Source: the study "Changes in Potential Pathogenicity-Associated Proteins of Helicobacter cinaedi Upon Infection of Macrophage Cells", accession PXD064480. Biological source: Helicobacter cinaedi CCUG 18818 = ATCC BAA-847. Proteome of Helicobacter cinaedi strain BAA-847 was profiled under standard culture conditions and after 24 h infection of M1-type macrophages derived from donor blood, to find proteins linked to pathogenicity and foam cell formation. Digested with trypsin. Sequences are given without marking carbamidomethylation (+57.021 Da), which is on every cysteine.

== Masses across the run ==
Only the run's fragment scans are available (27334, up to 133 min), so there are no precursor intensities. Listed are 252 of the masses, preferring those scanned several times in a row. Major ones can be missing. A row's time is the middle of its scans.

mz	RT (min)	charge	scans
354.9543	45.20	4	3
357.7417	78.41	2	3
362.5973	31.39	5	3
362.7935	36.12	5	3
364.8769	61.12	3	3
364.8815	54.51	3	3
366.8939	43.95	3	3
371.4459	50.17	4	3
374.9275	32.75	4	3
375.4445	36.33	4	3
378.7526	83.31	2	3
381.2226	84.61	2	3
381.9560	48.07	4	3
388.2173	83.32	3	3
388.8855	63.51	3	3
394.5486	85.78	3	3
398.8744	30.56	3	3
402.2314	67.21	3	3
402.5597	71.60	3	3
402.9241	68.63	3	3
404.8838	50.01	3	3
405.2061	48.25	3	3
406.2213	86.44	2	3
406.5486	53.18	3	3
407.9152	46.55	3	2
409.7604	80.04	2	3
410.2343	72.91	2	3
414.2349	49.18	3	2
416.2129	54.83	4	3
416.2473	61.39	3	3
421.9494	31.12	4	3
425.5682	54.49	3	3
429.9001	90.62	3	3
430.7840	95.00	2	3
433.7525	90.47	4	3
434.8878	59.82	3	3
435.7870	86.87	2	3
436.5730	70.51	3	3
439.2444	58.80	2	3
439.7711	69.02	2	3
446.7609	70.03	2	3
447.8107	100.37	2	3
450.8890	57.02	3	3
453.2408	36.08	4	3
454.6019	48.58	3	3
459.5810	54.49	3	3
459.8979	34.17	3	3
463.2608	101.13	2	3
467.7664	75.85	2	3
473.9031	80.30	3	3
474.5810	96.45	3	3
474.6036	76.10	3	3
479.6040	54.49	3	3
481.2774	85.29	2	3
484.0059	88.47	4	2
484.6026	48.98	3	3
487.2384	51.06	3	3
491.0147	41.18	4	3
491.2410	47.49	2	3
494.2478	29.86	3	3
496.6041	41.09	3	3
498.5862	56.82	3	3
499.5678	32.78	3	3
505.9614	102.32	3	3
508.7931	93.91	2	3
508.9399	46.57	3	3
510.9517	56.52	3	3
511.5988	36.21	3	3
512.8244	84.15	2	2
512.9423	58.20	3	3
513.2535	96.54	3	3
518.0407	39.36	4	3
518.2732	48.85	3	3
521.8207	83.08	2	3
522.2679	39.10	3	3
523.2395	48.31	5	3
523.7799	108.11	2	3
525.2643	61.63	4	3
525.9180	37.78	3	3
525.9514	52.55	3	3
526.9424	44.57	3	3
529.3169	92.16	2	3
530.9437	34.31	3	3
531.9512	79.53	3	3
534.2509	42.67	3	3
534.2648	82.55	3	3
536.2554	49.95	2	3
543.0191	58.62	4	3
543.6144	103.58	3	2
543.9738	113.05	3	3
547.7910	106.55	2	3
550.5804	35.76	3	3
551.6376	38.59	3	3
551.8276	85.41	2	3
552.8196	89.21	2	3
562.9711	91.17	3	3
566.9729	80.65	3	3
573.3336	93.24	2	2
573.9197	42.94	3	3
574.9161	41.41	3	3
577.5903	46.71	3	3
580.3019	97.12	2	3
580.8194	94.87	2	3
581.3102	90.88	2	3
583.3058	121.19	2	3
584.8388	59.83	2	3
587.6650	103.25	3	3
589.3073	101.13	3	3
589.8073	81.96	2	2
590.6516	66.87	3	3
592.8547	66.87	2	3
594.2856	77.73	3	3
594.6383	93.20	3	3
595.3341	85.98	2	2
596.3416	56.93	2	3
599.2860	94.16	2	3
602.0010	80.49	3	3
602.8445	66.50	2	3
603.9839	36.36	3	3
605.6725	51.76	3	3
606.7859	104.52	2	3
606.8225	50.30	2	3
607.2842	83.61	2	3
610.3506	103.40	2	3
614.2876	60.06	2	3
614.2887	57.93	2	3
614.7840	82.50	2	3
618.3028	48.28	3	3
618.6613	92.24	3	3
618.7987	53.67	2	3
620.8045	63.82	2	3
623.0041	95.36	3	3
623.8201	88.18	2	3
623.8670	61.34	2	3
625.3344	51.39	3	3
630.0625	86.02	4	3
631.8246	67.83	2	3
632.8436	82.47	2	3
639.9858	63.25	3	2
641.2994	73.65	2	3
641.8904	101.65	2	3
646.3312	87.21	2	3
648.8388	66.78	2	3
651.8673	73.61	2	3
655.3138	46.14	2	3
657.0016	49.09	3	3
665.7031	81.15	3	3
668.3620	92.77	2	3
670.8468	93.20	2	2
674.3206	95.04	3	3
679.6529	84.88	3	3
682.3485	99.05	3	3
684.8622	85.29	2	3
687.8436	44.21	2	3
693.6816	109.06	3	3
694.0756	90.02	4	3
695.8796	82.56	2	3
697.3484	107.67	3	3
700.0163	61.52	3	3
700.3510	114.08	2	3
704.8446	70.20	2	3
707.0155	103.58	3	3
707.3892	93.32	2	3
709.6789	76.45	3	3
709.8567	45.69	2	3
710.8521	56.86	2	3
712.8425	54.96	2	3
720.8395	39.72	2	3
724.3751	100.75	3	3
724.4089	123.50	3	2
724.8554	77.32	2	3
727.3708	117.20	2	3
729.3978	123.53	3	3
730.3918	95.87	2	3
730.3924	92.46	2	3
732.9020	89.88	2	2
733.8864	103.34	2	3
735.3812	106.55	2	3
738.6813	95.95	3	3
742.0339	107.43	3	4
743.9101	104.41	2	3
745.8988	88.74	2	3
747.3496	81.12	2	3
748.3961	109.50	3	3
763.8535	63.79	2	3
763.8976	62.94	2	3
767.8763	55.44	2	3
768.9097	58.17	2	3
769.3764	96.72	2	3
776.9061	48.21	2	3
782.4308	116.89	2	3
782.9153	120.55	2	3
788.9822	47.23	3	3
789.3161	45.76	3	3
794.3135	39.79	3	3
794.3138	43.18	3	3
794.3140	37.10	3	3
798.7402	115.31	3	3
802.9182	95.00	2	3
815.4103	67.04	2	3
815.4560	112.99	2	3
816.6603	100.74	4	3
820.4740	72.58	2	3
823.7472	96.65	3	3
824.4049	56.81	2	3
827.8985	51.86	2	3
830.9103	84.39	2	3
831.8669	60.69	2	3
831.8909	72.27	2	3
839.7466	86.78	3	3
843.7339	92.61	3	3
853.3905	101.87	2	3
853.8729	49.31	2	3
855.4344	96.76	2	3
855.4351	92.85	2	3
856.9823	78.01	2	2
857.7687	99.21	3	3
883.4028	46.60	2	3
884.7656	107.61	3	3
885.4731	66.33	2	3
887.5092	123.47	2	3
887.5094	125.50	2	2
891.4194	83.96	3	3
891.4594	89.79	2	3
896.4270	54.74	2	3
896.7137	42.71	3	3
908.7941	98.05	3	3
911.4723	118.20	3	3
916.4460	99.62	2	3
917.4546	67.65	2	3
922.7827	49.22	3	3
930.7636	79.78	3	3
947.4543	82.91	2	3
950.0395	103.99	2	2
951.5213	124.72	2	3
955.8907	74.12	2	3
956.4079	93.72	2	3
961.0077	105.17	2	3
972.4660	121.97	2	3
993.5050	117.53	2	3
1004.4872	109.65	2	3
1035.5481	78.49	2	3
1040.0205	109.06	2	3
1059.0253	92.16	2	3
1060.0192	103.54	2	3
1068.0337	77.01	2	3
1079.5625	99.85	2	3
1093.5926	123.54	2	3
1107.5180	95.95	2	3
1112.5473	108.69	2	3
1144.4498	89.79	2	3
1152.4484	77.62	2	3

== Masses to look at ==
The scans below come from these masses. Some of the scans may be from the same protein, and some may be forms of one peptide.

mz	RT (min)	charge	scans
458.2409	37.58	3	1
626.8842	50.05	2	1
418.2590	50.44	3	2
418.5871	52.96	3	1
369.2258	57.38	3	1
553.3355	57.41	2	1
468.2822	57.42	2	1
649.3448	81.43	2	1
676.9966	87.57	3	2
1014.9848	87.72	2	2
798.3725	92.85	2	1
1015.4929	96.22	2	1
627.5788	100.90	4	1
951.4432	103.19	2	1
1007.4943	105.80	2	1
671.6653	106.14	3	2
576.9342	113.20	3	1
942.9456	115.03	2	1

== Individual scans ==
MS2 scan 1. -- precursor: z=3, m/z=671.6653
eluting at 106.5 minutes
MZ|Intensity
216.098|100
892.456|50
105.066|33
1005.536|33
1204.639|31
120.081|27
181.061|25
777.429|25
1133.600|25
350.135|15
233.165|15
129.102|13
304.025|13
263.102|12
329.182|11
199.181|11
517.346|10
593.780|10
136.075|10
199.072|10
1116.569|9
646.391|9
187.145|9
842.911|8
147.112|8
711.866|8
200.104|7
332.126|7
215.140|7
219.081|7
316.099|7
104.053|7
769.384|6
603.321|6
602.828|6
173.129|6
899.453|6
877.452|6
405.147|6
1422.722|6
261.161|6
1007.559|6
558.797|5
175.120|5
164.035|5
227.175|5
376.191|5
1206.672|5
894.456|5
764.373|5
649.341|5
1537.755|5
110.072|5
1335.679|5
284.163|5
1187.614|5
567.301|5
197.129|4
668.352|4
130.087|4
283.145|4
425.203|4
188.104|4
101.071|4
Peaks accounted for: 101.071: Q immonium, 104.053: M immonium, 120.081: F immonium, 129.102: y1-H2O, 130.087: y1-NH3, 147.112: y1, 187.145: int. TL-CO, 188.104: a2, 197.129: int. TL-H2O, 199.072: b2-NH3, 200.104: int. AQ, 215.140: int. TL, 216.098: b2, 219.081: int. SM, 233.165: int. IF-CO, 261.161: int. IF, 263.102: int. FD, 329.182: b3, 332.126: int. FDS-H2O, 350.135: int. FDS, 376.191: int. IFD, 405.147: int. DSMA, 517.346: y4, 558.797: y9-NH3(2+), 567.301: y9(2+), 602.828: y10(2+), 646.391: y5, 668.352: y11(2+), 711.866: y12(2+), 769.384: y13(2+), 777.429: y6, 842.911: y14(2+), 892.456: y7, 899.453: y15(2+), 1005.536: y8, 1116.569: y9-NH3, 1133.600: y9, 1187.614: y10-NH3, 1204.639: y10, 1335.679: y11, 1422.722: y12, 1537.755: y13
ID: SQIFDSMAQIDMETLRK (confidence 0.99)
From: Large ribosomal subunit protein uL15 (rplO, A0AAI8MLQ6)

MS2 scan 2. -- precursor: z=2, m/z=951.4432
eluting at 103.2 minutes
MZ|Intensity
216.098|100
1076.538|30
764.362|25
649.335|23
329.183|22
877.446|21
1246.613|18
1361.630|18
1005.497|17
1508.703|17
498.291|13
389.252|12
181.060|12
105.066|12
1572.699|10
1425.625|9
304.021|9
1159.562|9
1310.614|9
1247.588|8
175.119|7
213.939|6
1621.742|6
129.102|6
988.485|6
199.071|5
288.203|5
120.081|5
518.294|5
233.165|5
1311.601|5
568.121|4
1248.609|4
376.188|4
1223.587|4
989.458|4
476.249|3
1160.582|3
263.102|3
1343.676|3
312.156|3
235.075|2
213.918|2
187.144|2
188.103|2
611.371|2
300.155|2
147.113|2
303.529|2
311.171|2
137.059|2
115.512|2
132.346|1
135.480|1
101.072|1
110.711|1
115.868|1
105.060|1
Peaks accounted for: 101.072: Q immonium, 120.081: F immonium, 175.119: y1, 188.103: a2, 199.071: b2-NH3, 216.098: b2, 235.075: int. SM[+15.9949], 263.102: int. FD, 288.203: y2, 311.171: b3-H2O, 312.156: b3-NH3, 329.183: b3, 376.188: int. IFD, 389.252: y3, 476.249: b4, 518.294: y4, 649.335: y5, 764.362: y6, 877.446: y7, 988.485: y8-NH3, 1005.497: y8, 1076.538: y9, 1223.587: y10, 1246.613: y11-CH4SO, 1310.614: y11, 1361.630: y12-CH4SO, 1425.625: y12, 1508.703: y13-CH4SO, 1572.699: y13
ID: SQIFDSM[+15.9949]AQIDMETLR isolated at M+1 (confidence 0.99)
From: Large ribosomal subunit protein uL15 (rplO, A0AAI8MLQ6)

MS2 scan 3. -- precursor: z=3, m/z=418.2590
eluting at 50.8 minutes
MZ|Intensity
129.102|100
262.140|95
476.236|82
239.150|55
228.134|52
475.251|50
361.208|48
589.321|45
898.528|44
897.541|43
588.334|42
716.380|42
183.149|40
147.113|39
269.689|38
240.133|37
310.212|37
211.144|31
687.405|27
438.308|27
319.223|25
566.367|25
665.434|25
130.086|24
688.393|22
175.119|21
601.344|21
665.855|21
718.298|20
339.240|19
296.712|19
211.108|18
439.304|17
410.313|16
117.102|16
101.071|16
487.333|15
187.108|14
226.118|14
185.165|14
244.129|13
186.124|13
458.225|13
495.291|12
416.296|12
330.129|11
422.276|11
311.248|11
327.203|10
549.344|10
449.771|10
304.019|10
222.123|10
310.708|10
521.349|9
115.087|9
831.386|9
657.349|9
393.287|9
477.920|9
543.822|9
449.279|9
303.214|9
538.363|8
Peaks accounted for: 101.071: Q immonium, 129.102: y1-H2O, 130.086: y1-NH3, 147.113: y1, 211.108: b2-NH3, 228.134: b2, 244.129: y2-H2O, 262.140: y2, 310.212: int. PIV, 327.203: int. VIN, 339.240: int. KPI, 361.208: y3, 438.308: int. KPIV, 449.279: y8(2+), 458.225: y4-NH3, 475.251: y4, 549.344: b5-NH3, 566.367: b5, 588.334: y5, 665.434: b6, 687.405: y6, 897.541: y8
ID: VQKPIVINVDK (confidence 0.99)
From: Large ribosomal subunit protein uL15 (rplO, A0AAI8MLQ6)

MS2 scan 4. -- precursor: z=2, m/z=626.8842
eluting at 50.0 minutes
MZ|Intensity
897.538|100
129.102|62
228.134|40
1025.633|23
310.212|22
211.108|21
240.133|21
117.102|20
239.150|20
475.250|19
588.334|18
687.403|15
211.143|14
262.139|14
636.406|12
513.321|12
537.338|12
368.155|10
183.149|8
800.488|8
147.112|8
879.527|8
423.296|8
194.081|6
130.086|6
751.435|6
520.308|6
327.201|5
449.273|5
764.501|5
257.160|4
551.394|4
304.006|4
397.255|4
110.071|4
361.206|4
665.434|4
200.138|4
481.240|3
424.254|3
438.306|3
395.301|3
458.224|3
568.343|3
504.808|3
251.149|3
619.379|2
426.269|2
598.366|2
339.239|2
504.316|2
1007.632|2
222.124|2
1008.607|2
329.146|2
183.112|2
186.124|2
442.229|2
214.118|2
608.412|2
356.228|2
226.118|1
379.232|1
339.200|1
The same neutral mass as scan 3, in a different charge state. Shared peaks include that scan's y1, y2, y3, y4, y5, y6, y8 and y8(2+).
Peaks accounted for: 129.102: y1-H2O, 130.086: y1-NH3, 147.112: y1, 183.149: int. PI-CO, 186.124: int. NV-CO, 200.138: a2, 211.108: b2-NH3, 211.143: int. PI, 214.118: int. NV, 228.134: b2, 257.160: int. QK, 262.139: y2, 310.212: int. PIV, 327.201: int. VIN, 329.146: int. NVD, 339.200: b3-NH3, 339.239: int. KPI, 356.228: b3, 361.206: y3, 423.296: int. PIVI, 426.269: int. VINV, 438.306: int. KPIV, 442.229: int. INVD, 449.273: y8(2+), 458.224: y4-NH3, 475.250: y4, 504.316: y9-H2O(2+), 504.808: y9-NH3(2+), 513.321: y9(2+), 537.338: int. PIVIN, 568.343: y10-H2O(2+), 588.334: y5, 636.406: int. PIVINV, 665.434: b6, 687.403: y6, 800.488: y7, 879.527: y8-H2O, 897.538: y8, 1007.632: y9-H2O, 1008.607: y9-NH3, 1025.633: y9
ID: VQKPIVINVDK (confidence 0.99)
From: Large ribosomal subunit protein uL15 (rplO, A0AAI8MLQ6)

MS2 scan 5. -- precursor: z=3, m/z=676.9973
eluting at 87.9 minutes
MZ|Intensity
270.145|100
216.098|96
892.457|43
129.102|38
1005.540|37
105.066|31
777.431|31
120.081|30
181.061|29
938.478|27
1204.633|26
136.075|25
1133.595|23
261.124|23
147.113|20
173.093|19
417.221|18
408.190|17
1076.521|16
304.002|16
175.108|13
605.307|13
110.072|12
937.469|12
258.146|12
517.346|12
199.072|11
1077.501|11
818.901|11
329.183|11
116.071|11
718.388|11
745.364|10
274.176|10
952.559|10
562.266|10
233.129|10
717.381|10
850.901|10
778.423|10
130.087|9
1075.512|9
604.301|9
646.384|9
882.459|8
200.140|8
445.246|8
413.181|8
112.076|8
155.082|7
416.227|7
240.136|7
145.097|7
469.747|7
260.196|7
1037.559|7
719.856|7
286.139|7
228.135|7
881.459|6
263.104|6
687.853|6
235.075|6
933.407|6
Compared with scan 1, this peptide measures about 16.00 Da heavier. Recurring here: that scan's y1, y4, y5, y6, y7, y8, y9 and y10. Moved by the same mass, divided by the ion's charge: scan 1's y12(2+) to 719.856, y14(2+) to 850.901.
Peaks accounted for: 120.081: F immonium, 129.102: y1-H2O, 130.087: y1-NH3, 147.113: y1, 199.072: b2-NH3, 200.140: y3-NH3(2+), 216.098: b2, 329.183: b3, 517.346: y4, 646.384: y5, 687.853: y12-CH4SO(2+), 719.856: y12(2+), 777.431: y6, 818.901: y14-CH4SO(2+), 850.901: y14(2+), 892.457: y7, 1005.540: y8, 1133.595: y9, 1204.633: y10
ID: SQIFDSM[+15.9949]AQIDMETLRK (confidence 0.99)
From: Large ribosomal subunit protein uL15 (rplO, A0AAI8MLQ6)

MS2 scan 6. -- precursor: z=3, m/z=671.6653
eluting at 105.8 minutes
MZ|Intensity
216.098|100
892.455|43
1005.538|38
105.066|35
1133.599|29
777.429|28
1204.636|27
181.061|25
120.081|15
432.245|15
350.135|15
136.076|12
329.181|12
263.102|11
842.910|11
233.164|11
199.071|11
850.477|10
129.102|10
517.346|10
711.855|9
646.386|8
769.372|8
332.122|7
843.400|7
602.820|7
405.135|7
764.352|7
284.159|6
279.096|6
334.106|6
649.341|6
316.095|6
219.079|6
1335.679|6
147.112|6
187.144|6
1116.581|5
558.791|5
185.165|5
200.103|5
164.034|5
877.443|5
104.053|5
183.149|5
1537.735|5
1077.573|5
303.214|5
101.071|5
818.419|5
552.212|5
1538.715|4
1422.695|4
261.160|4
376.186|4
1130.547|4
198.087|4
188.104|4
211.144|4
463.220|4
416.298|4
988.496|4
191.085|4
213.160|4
Same precursor as scan 1. Shared peaks include scan 1's y10, y10(2+), y11, y12, y12(2+), y13, y13(2+) and y14(2+).
Peaks accounted for: 101.071: Q immonium, 104.053: M immonium, 120.081: F immonium, 129.102: y1-H2O, 147.112: y1, 188.104: a2, 191.085: int. SM-CO, 198.087: b2-H2O, 199.071: b2-NH3, 200.103: int. AQ, 216.098: b2, 219.079: int. SM, 233.164: int. IF-CO, 261.160: int. IF, 263.102: int. FD, 303.214: y2, 316.095: int. DSM-H2O, 329.181: b3, 332.122: int. FDS-H2O, 334.106: int. DSM, 350.135: int. FDS, 376.186: int. IFD, 416.298: y3, 463.220: int. IFDS, 517.346: y4, 558.791: y9-NH3(2+), 602.820: y10(2+), 646.386: y5, 711.855: y12(2+), 769.372: y13(2+), 777.429: y6, 842.910: y14(2+), 892.455: y7, 1005.538: y8, 1116.581: y9-NH3, 1133.599: y9, 1204.636: y10, 1335.679: y11, 1422.695: y12, 1537.735: y13
ID: SQIFDSMAQIDMETLRK (confidence 0.99)
From: Large ribosomal subunit protein uL15 (rplO, A0AAI8MLQ6)

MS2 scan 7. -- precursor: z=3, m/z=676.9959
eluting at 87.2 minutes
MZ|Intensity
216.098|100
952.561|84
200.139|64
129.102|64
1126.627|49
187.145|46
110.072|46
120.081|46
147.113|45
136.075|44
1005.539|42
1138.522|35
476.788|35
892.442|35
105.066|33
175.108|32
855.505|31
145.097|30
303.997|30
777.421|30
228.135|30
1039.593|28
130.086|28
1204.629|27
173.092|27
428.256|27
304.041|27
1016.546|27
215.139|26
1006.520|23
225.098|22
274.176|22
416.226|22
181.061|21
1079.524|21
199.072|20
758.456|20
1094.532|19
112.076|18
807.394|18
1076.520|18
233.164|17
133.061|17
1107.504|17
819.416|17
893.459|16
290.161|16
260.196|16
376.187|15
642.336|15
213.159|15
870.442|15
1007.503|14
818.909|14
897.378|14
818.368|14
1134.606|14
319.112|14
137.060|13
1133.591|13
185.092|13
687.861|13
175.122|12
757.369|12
The same precursor as scan 5. Shared peaks include scan 5's b2, y1, y6, y7, y8, y9 and y10.
Peaks accounted for: 120.081: F immonium, 129.102: y1-H2O, 130.086: y1-NH3, 147.113: y1, 199.072: b2-NH3, 200.139: y3-NH3(2+), 216.098: b2, 376.187: int. IFD, 777.421: y6, 892.442: y7, 1005.539: y8, 1133.591: y9, 1204.629: y10
ID: SQIFDSM[+15.9949]AQIDMETLRK (confidence 0.90)
From: Large ribosomal subunit protein uL15 (rplO, A0AAI8MLQ6)

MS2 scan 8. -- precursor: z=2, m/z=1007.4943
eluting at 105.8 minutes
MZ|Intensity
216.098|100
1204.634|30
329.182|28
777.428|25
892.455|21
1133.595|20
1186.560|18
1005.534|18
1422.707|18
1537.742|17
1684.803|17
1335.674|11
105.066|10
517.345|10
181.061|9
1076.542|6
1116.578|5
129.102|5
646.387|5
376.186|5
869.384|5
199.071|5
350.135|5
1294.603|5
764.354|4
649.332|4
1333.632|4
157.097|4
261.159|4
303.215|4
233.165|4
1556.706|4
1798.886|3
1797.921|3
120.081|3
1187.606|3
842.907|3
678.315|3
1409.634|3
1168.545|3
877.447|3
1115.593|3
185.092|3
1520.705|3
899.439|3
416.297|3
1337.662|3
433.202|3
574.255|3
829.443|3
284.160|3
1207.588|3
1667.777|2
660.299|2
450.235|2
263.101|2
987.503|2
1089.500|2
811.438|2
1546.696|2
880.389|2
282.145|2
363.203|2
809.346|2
Peaks accounted for: 120.081: F immonium, 129.102: y1-H2O, 199.071: b2-NH3, 216.098: b2, 233.165: int. IF-CO, 261.159: int. IF, 263.101: int. FD, 303.215: y2, 329.182: b3, 350.135: int. FDS, 376.186: int. IFD, 416.297: y3, 517.345: y4, 574.255: b5-NH3, 646.387: y5, 660.299: b6-H2O, 678.315: b6, 777.428: y6, 809.346: b7, 842.907: y14(2+), 880.389: b8, 892.455: y7, 899.439: y15(2+), 1005.534: y8, 1115.593: y9-H2O, 1116.578: y9-NH3, 1133.595: y9, 1187.606: y10-NH3, 1204.634: y10, 1335.674: y11, 1422.707: y12, 1520.705: y13-NH3, 1537.742: y13, 1667.777: y14-NH3, 1684.803: y14
ID: SQIFDSMAQIDMETLRK isolated at M+1 (confidence 0.99)
From: Large ribosomal subunit protein uL15 (rplO, A0AAI8MLQ6)

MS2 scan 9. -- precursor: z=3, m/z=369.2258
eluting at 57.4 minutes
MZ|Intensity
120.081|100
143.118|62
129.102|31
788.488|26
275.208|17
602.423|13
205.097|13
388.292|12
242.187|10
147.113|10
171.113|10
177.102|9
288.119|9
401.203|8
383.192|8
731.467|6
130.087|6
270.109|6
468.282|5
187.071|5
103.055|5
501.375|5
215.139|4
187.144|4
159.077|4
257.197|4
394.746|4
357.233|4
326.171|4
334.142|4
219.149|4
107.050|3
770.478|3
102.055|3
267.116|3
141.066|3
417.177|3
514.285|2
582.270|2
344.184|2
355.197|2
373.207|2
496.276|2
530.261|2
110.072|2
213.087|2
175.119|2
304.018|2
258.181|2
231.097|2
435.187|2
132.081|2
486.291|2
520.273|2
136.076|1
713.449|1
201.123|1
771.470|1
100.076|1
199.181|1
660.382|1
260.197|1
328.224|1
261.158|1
Peaks accounted for: 102.055: E immonium, 120.081: F immonium, 129.102: y1-H2O, 130.087: y1-NH3, 143.118: a2, 147.113: y1, 159.077: int. GE-CO, 171.113: b2, 177.102: int. FG-CO, 187.071: int. GE, 187.144: int. TI-CO, 205.097: int. FG, 213.087: int. ET-H2O, 215.139: int. TI, 231.097: int. ET, 242.187: int. IK, 257.197: y2-H2O, 258.181: y2-NH3, 270.109: int. GET-H2O, 275.208: y2, 288.119: int. GET, 326.171: int. ETI-H2O, 328.224: int. TII, 334.142: int. FGE, 344.184: int. ETI, 357.233: y6-H2O(2+), 388.292: y3, 394.746: y7(2+), 401.203: int. GETI, 435.187: int. FGET, 468.282: y8(2+), 501.375: y4, 602.423: y5, 713.449: y6-H2O, 731.467: y6, 770.478: y7-H2O, 788.488: y7
ID: AVFGETIIKK (confidence 0.99)
From: UDP-3-O-acylglucosamine N-acyltransferase (lpxD, A0AAI8QG35)

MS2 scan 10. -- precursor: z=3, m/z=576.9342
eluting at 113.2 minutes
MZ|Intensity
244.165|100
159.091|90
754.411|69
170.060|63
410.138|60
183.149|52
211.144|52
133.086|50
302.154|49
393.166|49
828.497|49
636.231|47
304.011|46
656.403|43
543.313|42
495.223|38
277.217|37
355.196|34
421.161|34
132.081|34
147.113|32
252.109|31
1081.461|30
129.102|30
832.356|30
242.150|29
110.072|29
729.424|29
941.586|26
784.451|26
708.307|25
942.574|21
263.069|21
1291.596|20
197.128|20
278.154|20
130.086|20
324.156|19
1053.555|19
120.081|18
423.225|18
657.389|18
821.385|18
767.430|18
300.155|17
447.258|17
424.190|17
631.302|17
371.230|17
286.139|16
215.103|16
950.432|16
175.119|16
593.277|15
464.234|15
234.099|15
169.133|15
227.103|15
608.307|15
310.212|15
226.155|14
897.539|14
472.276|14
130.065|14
Peaks accounted for: 110.072: H immonium, 129.102: y1-H2O, 130.086: y1-NH3, 147.113: y1, 159.091: W immonium, 278.154: y2, 464.234: y3, 593.277: y4, 708.307: y5, 821.385: y6, 950.432: y7, 1081.461: y8, 1291.596: y10
ID: WGGHPLMELDEWMK (confidence 0.99)
From: UDP-3-O-acylglucosamine N-acyltransferase (lpxD, A0AAI8QG35)
Probable co-eluting peptide: M[+15.9949]DFPEPVIQIAVEPK (3+, m/z 576.97): 244.165: y2, 263.069: b2, 410.138: b3, 472.276: y4, 543.313: y5, 636.231: b5, 656.403: y6, 832.356: b7, 897.539: y8

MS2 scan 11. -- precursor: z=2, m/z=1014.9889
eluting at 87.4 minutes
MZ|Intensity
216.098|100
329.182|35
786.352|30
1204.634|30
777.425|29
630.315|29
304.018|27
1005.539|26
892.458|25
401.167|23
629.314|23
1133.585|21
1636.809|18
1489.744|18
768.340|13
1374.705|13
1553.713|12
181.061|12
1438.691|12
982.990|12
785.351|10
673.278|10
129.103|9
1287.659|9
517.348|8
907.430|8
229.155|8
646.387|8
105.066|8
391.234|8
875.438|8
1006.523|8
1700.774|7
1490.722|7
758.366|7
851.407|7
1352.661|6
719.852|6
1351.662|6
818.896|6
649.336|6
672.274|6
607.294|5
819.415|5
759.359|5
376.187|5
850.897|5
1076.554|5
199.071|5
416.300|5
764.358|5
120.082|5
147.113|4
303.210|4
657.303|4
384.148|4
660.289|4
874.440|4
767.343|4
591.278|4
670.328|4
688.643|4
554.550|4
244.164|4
The same neutral mass as scan 7, in a different charge state and at about the same time. Shared peaks include scan 7's b2, y1, y6, y7, y8, y9 and y10.
Peaks accounted for: 120.082: F immonium, 129.103: y1-H2O, 147.113: y1, 199.071: b2-NH3, 216.098: b2, 303.210: y2, 329.182: b3, 376.187: int. IFD, 416.300: y3, 517.348: y4, 591.278: b5, 646.387: y5, 660.289: b6-H2O, 719.852: y12(2+), 777.425: y6, 818.896: y14-CH4SO(2+), 850.897: y14(2+), 874.440: y7-H2O, 875.438: y7-NH3, 892.458: y7, 907.430: y15(2+), 982.990: precursor-CH4SO(2+), 1005.539: y8, 1133.585: y9, 1204.634: y10, 1351.662: y11, 1352.661: y11 isotope, 1374.705: y12-CH4SO, 1438.691: y12, 1553.713: y13, 1700.774: y14
ID: SQIFDSM[+15.9949]AQIDMETLRK (confidence 0.99)
From: Large ribosomal subunit protein uL15 (rplO, A0AAI8MLQ6)

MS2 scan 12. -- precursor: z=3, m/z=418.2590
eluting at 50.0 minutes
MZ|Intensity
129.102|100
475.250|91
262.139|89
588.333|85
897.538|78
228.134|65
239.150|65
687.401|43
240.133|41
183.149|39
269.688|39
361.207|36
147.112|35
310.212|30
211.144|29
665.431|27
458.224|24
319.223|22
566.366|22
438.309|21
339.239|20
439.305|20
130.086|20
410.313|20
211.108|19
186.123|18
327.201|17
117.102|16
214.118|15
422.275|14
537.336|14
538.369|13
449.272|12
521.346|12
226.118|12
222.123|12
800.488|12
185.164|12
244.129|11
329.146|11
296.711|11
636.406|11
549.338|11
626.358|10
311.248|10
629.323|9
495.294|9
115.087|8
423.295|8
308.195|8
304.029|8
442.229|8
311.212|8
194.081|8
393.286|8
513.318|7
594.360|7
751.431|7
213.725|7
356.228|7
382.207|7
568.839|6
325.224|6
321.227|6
Same precursor as scan 3. The peaks in common include that scan's y1, y2, y3, y4, y5, y6, y8 and y8(2+).
Peaks accounted for: 129.102: y1-H2O, 130.086: y1-NH3, 147.112: y1, 183.149: int. PI-CO, 186.123: int. NV-CO, 211.108: b2-NH3, 211.144: int. PI, 214.118: int. NV, 228.134: b2, 244.129: y2-H2O, 262.139: y2, 310.212: int. PIV, 327.201: int. VIN, 329.146: int. NVD, 339.239: int. KPI, 356.228: b3, 361.207: y3, 423.295: int. PIVI, 438.309: int. KPIV, 442.229: int. INVD, 449.272: y8(2+), 458.224: y4-NH3, 475.250: y4, 513.318: y9(2+), 537.336: int. PIVIN, 538.369: a5, 549.338: b5-NH3, 566.366: b5, 568.839: y10-NH3(2+), 588.333: y5, 636.406: int. PIVINV, 665.431: b6, 687.401: y6, 800.488: y7, 897.538: y8
ID: VQKPIVINVDK (confidence 0.99)
From: Large ribosomal subunit protein uL15 (rplO, A0AAI8MLQ6)

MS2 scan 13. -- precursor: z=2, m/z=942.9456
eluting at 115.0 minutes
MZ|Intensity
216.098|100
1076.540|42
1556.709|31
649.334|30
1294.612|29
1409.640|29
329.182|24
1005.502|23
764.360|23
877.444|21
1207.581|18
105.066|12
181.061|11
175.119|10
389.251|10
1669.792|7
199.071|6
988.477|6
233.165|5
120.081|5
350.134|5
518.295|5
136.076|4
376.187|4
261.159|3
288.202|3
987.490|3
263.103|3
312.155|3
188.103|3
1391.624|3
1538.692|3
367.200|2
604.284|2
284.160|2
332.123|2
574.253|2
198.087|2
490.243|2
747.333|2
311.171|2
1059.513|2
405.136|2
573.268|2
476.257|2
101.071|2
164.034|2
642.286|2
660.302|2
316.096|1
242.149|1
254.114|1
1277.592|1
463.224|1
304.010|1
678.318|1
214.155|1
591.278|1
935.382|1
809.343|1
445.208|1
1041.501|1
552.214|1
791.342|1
Against scan 1, this peptide measures about 128.10 Da lighter. Shared peaks include that scan's b2 and b3. Shifted by that mass: that scan's y4 to 389.251 (y3 here), y5 to 518.295 (y4 here), y6 to 649.334 (y5 here), y7 to 764.360 (y6 here), y8 to 877.444 (y7 here).
Peaks accounted for: 101.071: Q immonium, 120.081: F immonium, 175.119: y1, 188.103: a2, 198.087: b2-H2O, 199.071: b2-NH3, 214.155: int. QI-CO, 216.098: b2, 233.165: int. IF-CO, 242.149: int. QI, 261.159: int. IF, 263.103: int. FD, 288.202: y2, 311.171: b3-H2O, 312.155: b3-NH3, 329.182: b3, 332.123: int. FDS-H2O, 350.134: int. FDS, 376.187: int. IFD, 389.251: y3, 518.295: y4, 573.268: b5-H2O, 574.253: b5-NH3, 591.278: b5, 649.334: y5, 660.302: b6-H2O, 747.333: y6-NH3, 764.360: y6, 791.342: b7-H2O, 809.343: b7, 877.444: y7, 987.490: y8-H2O, 988.477: y8-NH3, 1005.502: y8, 1059.513: y9-NH3, 1076.540: y9, 1207.581: y10, 1277.592: y11-NH3, 1294.612: y11, 1391.624: y12-H2O, 1409.640: y12, 1538.692: y13-H2O, 1556.709: y13, 1669.792: y14
ID: SQIFDSMAQIDMETLR (confidence 0.99)
From: Large ribosomal subunit protein uL15 (rplO, A0AAI8MLQ6)

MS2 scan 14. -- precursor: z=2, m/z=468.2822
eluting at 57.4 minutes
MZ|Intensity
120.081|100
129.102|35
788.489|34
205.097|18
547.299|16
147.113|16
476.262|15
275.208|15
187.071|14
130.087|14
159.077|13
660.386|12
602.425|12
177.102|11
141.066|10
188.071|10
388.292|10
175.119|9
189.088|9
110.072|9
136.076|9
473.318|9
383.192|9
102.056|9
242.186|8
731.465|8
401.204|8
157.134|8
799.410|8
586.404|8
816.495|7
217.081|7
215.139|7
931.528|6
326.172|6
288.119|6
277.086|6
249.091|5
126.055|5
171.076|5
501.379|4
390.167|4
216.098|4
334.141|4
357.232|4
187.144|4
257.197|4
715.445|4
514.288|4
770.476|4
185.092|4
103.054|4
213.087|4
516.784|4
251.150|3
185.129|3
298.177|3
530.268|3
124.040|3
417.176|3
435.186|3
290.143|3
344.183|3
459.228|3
Against scan 9, this peptide measures about 170.11 Da lighter. The peaks in common include that scan's y1, y2, y3, y4, y5, y6 and y7.
Peaks accounted for: 102.056: E immonium, 120.081: F immonium, 129.102: y1-H2O, 130.087: y1-NH3, 147.113: y1, 159.077: int. GE-CO, 177.102: a2, 187.071: int. GE, 187.144: int. TI-CO, 205.097: b2, 215.139: int. TI, 242.186: int. IK, 257.197: y2-H2O, 275.208: y2, 288.119: int. GET, 326.172: int. ETI-H2O, 334.141: b3, 344.183: int. ETI, 357.232: y6-H2O(2+), 388.292: y3, 401.204: int. GETI, 417.176: b4-H2O, 435.186: b4, 501.379: y4, 530.268: b5-H2O, 602.425: y5, 731.465: y6, 770.476: y7-H2O, 788.489: y7
ID: FGETIIKK (confidence 0.99)
From: UDP-3-O-acylglucosamine N-acyltransferase (lpxD, A0AAI8QG35)

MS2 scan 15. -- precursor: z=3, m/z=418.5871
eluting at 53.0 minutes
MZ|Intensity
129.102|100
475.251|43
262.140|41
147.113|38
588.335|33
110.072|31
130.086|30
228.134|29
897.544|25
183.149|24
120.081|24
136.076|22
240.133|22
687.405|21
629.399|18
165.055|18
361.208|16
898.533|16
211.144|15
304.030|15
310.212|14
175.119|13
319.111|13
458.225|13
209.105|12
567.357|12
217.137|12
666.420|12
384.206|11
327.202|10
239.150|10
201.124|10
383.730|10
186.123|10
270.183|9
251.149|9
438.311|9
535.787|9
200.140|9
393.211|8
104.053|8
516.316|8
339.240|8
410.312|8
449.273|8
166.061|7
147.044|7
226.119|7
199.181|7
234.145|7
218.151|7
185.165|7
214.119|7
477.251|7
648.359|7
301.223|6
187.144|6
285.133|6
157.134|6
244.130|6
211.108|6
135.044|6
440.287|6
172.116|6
Compared with scan 3, the neutral mass is about 0.98 Da heavier. Shared peaks include scan 3's y1, y2, y3, y4, y5, y6, y8 and y8(2+). Shifted by that mass: that scan's b6 to 666.420.
Peaks accounted for: 129.102: y1-H2O, 130.086: y1-NH3, 147.113: y1, 201.124: a2, 211.108: b2-H2O, 244.130: y2-H2O, 262.140: y2, 310.212: int. PIV, 327.202: int. VIN, 339.240: int. KPI, 361.208: y3, 438.311: int. KPIV, 440.287: int. IVIN, 449.273: y8(2+), 458.225: y4-NH3, 475.251: y4, 588.335: y5, 666.420: b6, 687.405: y6, 897.544: y8
ID: VQ[+0.9840]KPIVINVDK (confidence 0.50) or something unlisted (confidence 0.50)
From: Large ribosomal subunit protein uL15 (rplO, A0AAI8MLQ6), if the peptide is right

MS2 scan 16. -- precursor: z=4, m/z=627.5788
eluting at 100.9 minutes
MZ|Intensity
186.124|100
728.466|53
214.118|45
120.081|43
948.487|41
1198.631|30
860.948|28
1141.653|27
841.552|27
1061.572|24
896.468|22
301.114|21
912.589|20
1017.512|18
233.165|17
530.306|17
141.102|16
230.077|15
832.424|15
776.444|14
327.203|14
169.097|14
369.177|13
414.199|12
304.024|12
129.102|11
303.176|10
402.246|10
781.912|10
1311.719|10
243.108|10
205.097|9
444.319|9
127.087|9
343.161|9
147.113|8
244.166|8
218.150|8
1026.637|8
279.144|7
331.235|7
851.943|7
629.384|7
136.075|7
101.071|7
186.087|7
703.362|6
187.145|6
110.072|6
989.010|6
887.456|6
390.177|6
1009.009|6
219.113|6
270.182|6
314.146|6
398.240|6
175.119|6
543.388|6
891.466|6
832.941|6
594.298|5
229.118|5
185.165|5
Peaks accounted for: 101.071: Q immonium, 110.072: H immonium, 120.081: F immonium, 175.119: y1, 186.087: int. GQ, 186.124: a2, 205.097: int. FG, 214.118: b2, 243.108: int. GGQ, 303.176: y3, 314.146: int. GGQA, 327.203: b3, 390.177: int. FGGQ, 398.240: int. VQVA, 402.246: y4, 530.306: y5, 776.444: y7, 781.912: y15(2+), 851.943: y17-H2O(2+), 860.948: y17(2+), 887.456: y18-H2O(2+), 891.466: y8, 896.468: y18(2+), 948.487: y9, 989.010: y20(2+), 1009.009: y21-NH3(2+), 1017.512: y21(2+), 1061.572: y10, 1198.631: y11, 1311.719: y12
ID: NVIFGGQAGTGGHIHIGDFVQVAGR (confidence 0.99)
From: UDP-3-O-acylglucosamine N-acyltransferase (lpxD, A0AAI8QG35)

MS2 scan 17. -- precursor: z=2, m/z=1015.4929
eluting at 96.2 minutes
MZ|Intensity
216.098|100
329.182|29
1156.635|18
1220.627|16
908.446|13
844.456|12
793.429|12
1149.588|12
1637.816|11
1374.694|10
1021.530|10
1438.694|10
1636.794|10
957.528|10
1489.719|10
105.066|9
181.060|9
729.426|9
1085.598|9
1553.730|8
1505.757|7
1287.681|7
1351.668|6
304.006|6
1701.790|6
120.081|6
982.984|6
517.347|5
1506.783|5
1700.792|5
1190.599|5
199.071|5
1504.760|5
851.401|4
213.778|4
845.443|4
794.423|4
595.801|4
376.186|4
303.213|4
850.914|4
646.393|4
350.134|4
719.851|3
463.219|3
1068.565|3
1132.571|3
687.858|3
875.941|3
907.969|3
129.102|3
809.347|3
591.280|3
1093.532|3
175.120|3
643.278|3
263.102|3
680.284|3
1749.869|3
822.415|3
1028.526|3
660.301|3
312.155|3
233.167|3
Peaks accounted for: 120.081: F immonium, 129.102: y1-H2O, 199.071: b2-NH3, 216.098: b2, 263.102: int. FD, 303.213: y2, 312.155: b3-NH3, 329.182: b3, 350.134: int. FDS, 376.186: int. IFD, 463.219: int. IFDS, 517.347: y4, 591.280: b5, 646.393: y5, 660.301: b6-H2O, 687.858: y12-CH4SO(2+), 719.851: y12(2+), 729.426: y6-CH4SO, 793.429: y6, 809.347: b7, 844.456: y7-CH4SO, 850.914: y14(2+), 908.446: y7, 957.528: y8-CH4SO, 982.984: precursor-CH4SO(2+), 1021.530: y8, 1085.598: y9-CH4SO, 1132.571: y9-NH3, 1149.588: y9, 1156.635: y10-CH4SO, 1220.627: y10, 1351.668: y11, 1374.694: y12-CH4SO, 1438.694: y12, 1489.719: y13-CH4SO, 1553.730: y13, 1636.794: y14-CH4SO, 1700.792: y14, 1701.790: y14 isotope, 1749.869: y15-CH4SO
ID: SQIFDSMAQIDM[+15.9949]ETLRK isolated at M+1 (confidence 0.99)
From: Large ribosomal subunit protein uL15 (rplO, A0AAI8MLQ6)

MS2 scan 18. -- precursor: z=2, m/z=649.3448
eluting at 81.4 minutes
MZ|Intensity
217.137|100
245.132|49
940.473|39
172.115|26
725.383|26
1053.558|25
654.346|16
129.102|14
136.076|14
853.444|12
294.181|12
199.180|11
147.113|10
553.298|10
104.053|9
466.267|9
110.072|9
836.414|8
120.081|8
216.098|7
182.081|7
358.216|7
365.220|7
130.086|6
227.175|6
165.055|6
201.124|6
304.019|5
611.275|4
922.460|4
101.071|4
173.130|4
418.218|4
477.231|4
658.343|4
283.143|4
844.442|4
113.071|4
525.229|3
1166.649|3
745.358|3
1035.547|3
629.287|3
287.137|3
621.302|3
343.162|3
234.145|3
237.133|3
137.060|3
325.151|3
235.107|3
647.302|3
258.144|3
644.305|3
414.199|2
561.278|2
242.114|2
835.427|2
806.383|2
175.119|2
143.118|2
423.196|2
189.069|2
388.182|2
Peaks accounted for: 101.071: Q immonium, 104.053: M immonium, 120.081: F immonium, 129.102: y1-H2O, 130.086: y1-NH3, 147.113: y1, 173.130: int. LS-CO, 199.180: int. LL-CO, 201.124: int. LS, 216.098: int. SQ, 217.137: a2, 227.175: int. LL, 245.132: b2, 287.137: int. SQA, 294.181: y2, 358.216: b3, 365.220: y3, 388.182: int. SQAT, 418.218: y8-H2O(2+), 466.267: y4, 553.298: y5, 654.346: y6, 725.383: y7, 835.427: y8-H2O, 836.414: y8-NH3, 853.444: y8, 922.460: y9-H2O, 940.473: y9, 1035.547: y10-H2O, 1053.558: y10, 1166.649: y11
ID: MLLSQATSTAFK (confidence 0.99)
From: UDP-3-O-acylglucosamine N-acyltransferase (lpxD, A0AAI8QG35)

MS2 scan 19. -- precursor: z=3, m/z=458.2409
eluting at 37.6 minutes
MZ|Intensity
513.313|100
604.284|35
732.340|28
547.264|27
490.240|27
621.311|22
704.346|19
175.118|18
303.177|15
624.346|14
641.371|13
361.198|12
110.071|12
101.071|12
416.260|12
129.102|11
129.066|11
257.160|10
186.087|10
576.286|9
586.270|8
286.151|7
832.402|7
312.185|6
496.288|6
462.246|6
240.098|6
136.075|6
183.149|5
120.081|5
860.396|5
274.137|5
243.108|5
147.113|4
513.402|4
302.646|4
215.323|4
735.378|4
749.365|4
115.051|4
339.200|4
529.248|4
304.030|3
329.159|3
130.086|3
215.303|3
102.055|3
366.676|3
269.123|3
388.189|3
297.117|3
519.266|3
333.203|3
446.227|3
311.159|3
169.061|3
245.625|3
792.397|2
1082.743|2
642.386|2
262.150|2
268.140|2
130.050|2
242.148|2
Peaks accounted for: 101.071: Q immonium, 102.055: E immonium, 115.051: int. GG, 120.081: F immonium, 175.118: y1, 186.087: int. GQ, 242.148: int. LQ, 243.108: int. GGQ, 245.625: b4(2+), 257.160: y4(2+), 274.137: b5(2+), 286.151: y2-NH3, 302.646: b6(2+), 303.177: y2, 333.203: a3, 339.200: int. QPL, 361.198: b3, 366.676: b7(2+), 416.260: y3, 462.246: a4, 490.240: b4, 496.288: y4-NH3, 513.313: y4, 519.266: a5, 529.248: b5-H2O, 547.264: b5, 576.286: a6, 586.270: b6-H2O, 604.284: b6, 624.346: y5-NH3, 641.371: y5, 704.346: a7, 732.340: b7, 832.402: a8, 860.396: b8
ID: RGFEGGQQPLQR (confidence 0.99)
From: Large ribosomal subunit protein uL15 (rplO, A0AAI8MLQ6)

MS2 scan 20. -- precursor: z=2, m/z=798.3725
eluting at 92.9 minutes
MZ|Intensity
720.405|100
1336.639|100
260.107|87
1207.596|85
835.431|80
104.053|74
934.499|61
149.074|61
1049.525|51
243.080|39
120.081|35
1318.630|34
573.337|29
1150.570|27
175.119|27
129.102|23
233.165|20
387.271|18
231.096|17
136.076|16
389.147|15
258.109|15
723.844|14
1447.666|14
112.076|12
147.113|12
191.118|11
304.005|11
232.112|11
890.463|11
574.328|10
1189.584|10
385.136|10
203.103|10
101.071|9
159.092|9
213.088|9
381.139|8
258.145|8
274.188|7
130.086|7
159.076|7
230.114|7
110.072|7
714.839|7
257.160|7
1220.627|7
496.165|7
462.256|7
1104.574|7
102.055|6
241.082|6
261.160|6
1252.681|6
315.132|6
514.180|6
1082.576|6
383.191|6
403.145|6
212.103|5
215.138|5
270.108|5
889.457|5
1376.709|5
Peaks accounted for: none made
ID: not identified

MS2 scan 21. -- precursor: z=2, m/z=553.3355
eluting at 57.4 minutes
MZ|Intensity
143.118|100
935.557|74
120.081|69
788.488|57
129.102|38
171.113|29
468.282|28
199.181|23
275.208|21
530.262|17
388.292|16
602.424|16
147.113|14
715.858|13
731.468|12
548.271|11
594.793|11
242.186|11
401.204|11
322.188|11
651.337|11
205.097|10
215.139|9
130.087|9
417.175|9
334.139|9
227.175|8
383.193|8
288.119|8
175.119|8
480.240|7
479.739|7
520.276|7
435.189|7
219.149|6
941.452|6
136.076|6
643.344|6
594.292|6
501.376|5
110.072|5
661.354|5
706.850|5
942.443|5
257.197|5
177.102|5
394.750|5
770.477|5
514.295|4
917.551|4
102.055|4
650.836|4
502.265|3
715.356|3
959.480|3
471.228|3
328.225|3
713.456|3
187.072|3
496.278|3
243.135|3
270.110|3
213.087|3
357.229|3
The same neutral mass as scan 9, in a different charge state and at about the same time. Recurring here: that scan's y2, y3, y4, y5, y6, y7, y7(2+) and y8(2+).
Peaks accounted for: 102.055: E immonium, 120.081: F immonium, 129.102: y1-H2O, 130.087: y1-NH3, 143.118: a2, 147.113: y1, 171.113: b2, 177.102: int. FG-CO, 187.072: int. GE, 199.181: int. II-CO, 205.097: int. FG, 215.139: int. TI, 227.175: int. II, 242.186: int. IK, 257.197: y2-H2O, 270.110: int. GET-H2O, 275.208: y2, 288.119: int. GET, 328.225: int. TII, 334.139: int. FGE, 357.229: y6-H2O(2+), 388.292: y3, 394.750: y7(2+), 401.204: int. GETI, 435.189: int. FGET, 468.282: y8(2+), 501.376: y4, 602.424: y5, 713.456: y6-H2O, 731.468: y6, 770.477: y7-H2O, 788.488: y7, 917.551: y8-H2O, 935.557: y8
ID: AVFGETIIKK (confidence 0.99)
From: UDP-3-O-acylglucosamine N-acyltransferase (lpxD, A0AAI8QG35)

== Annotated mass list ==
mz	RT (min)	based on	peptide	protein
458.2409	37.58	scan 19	RGFEGGQQPLQR	rplO
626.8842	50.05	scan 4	VQKPIVINVDK	rplO
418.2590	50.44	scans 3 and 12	VQKPIVINVDK	rplO
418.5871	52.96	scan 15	VQ[+0.9840]KPIVINVDK (uncertain)	rplO, if the peptide is right
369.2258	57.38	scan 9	AVFGETIIKK	lpxD
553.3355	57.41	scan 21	AVFGETIIKK	lpxD
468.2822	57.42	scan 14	FGETIIKK	lpxD
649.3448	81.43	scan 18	MLLSQATSTAFK	lpxD
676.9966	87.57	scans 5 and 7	SQIFDSM[+15.9949]AQIDMETLRK	rplO
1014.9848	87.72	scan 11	SQIFDSM[+15.9949]AQIDMETLRK	rplO
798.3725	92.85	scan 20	not assigned	-
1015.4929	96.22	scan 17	SQIFDSMAQIDM[+15.9949]ETLRK isolated at M+1	rplO
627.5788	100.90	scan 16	NVIFGGQAGTGGHIHIGDFVQVAGR	lpxD
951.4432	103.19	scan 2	SQIFDSM[+15.9949]AQIDMETLR isolated at M+1	rplO
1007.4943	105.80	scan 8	SQIFDSMAQIDMETLRK isolated at M+1	rplO
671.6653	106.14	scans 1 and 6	SQIFDSMAQIDMETLRK	rplO
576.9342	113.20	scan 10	WGGHPLMELDEWMK	lpxD
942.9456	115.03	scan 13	SQIFDSMAQIDMETLR	rplO

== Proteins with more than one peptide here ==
- Scans 1, 2, 3, 4, 5, 6, 7, 8, 11, 12, 13, 17 and 19: 4 peptides of Large ribosomal subunit protein uL15 (rplO, A0AAI8MLQ6). These scans cover residues 47-58 and 69-96 of its 132 residues. Scan 15 may belong here too.
- Scans 9, 10, 14, 16, 18 and 21: 5 peptides of UDP-3-O-acylglucosamine N-acyltransferase (lpxD, A0AAI8QG35). These scans cover residues 1-12, 214-223, 260-284 and 297-310 of its 325 residues.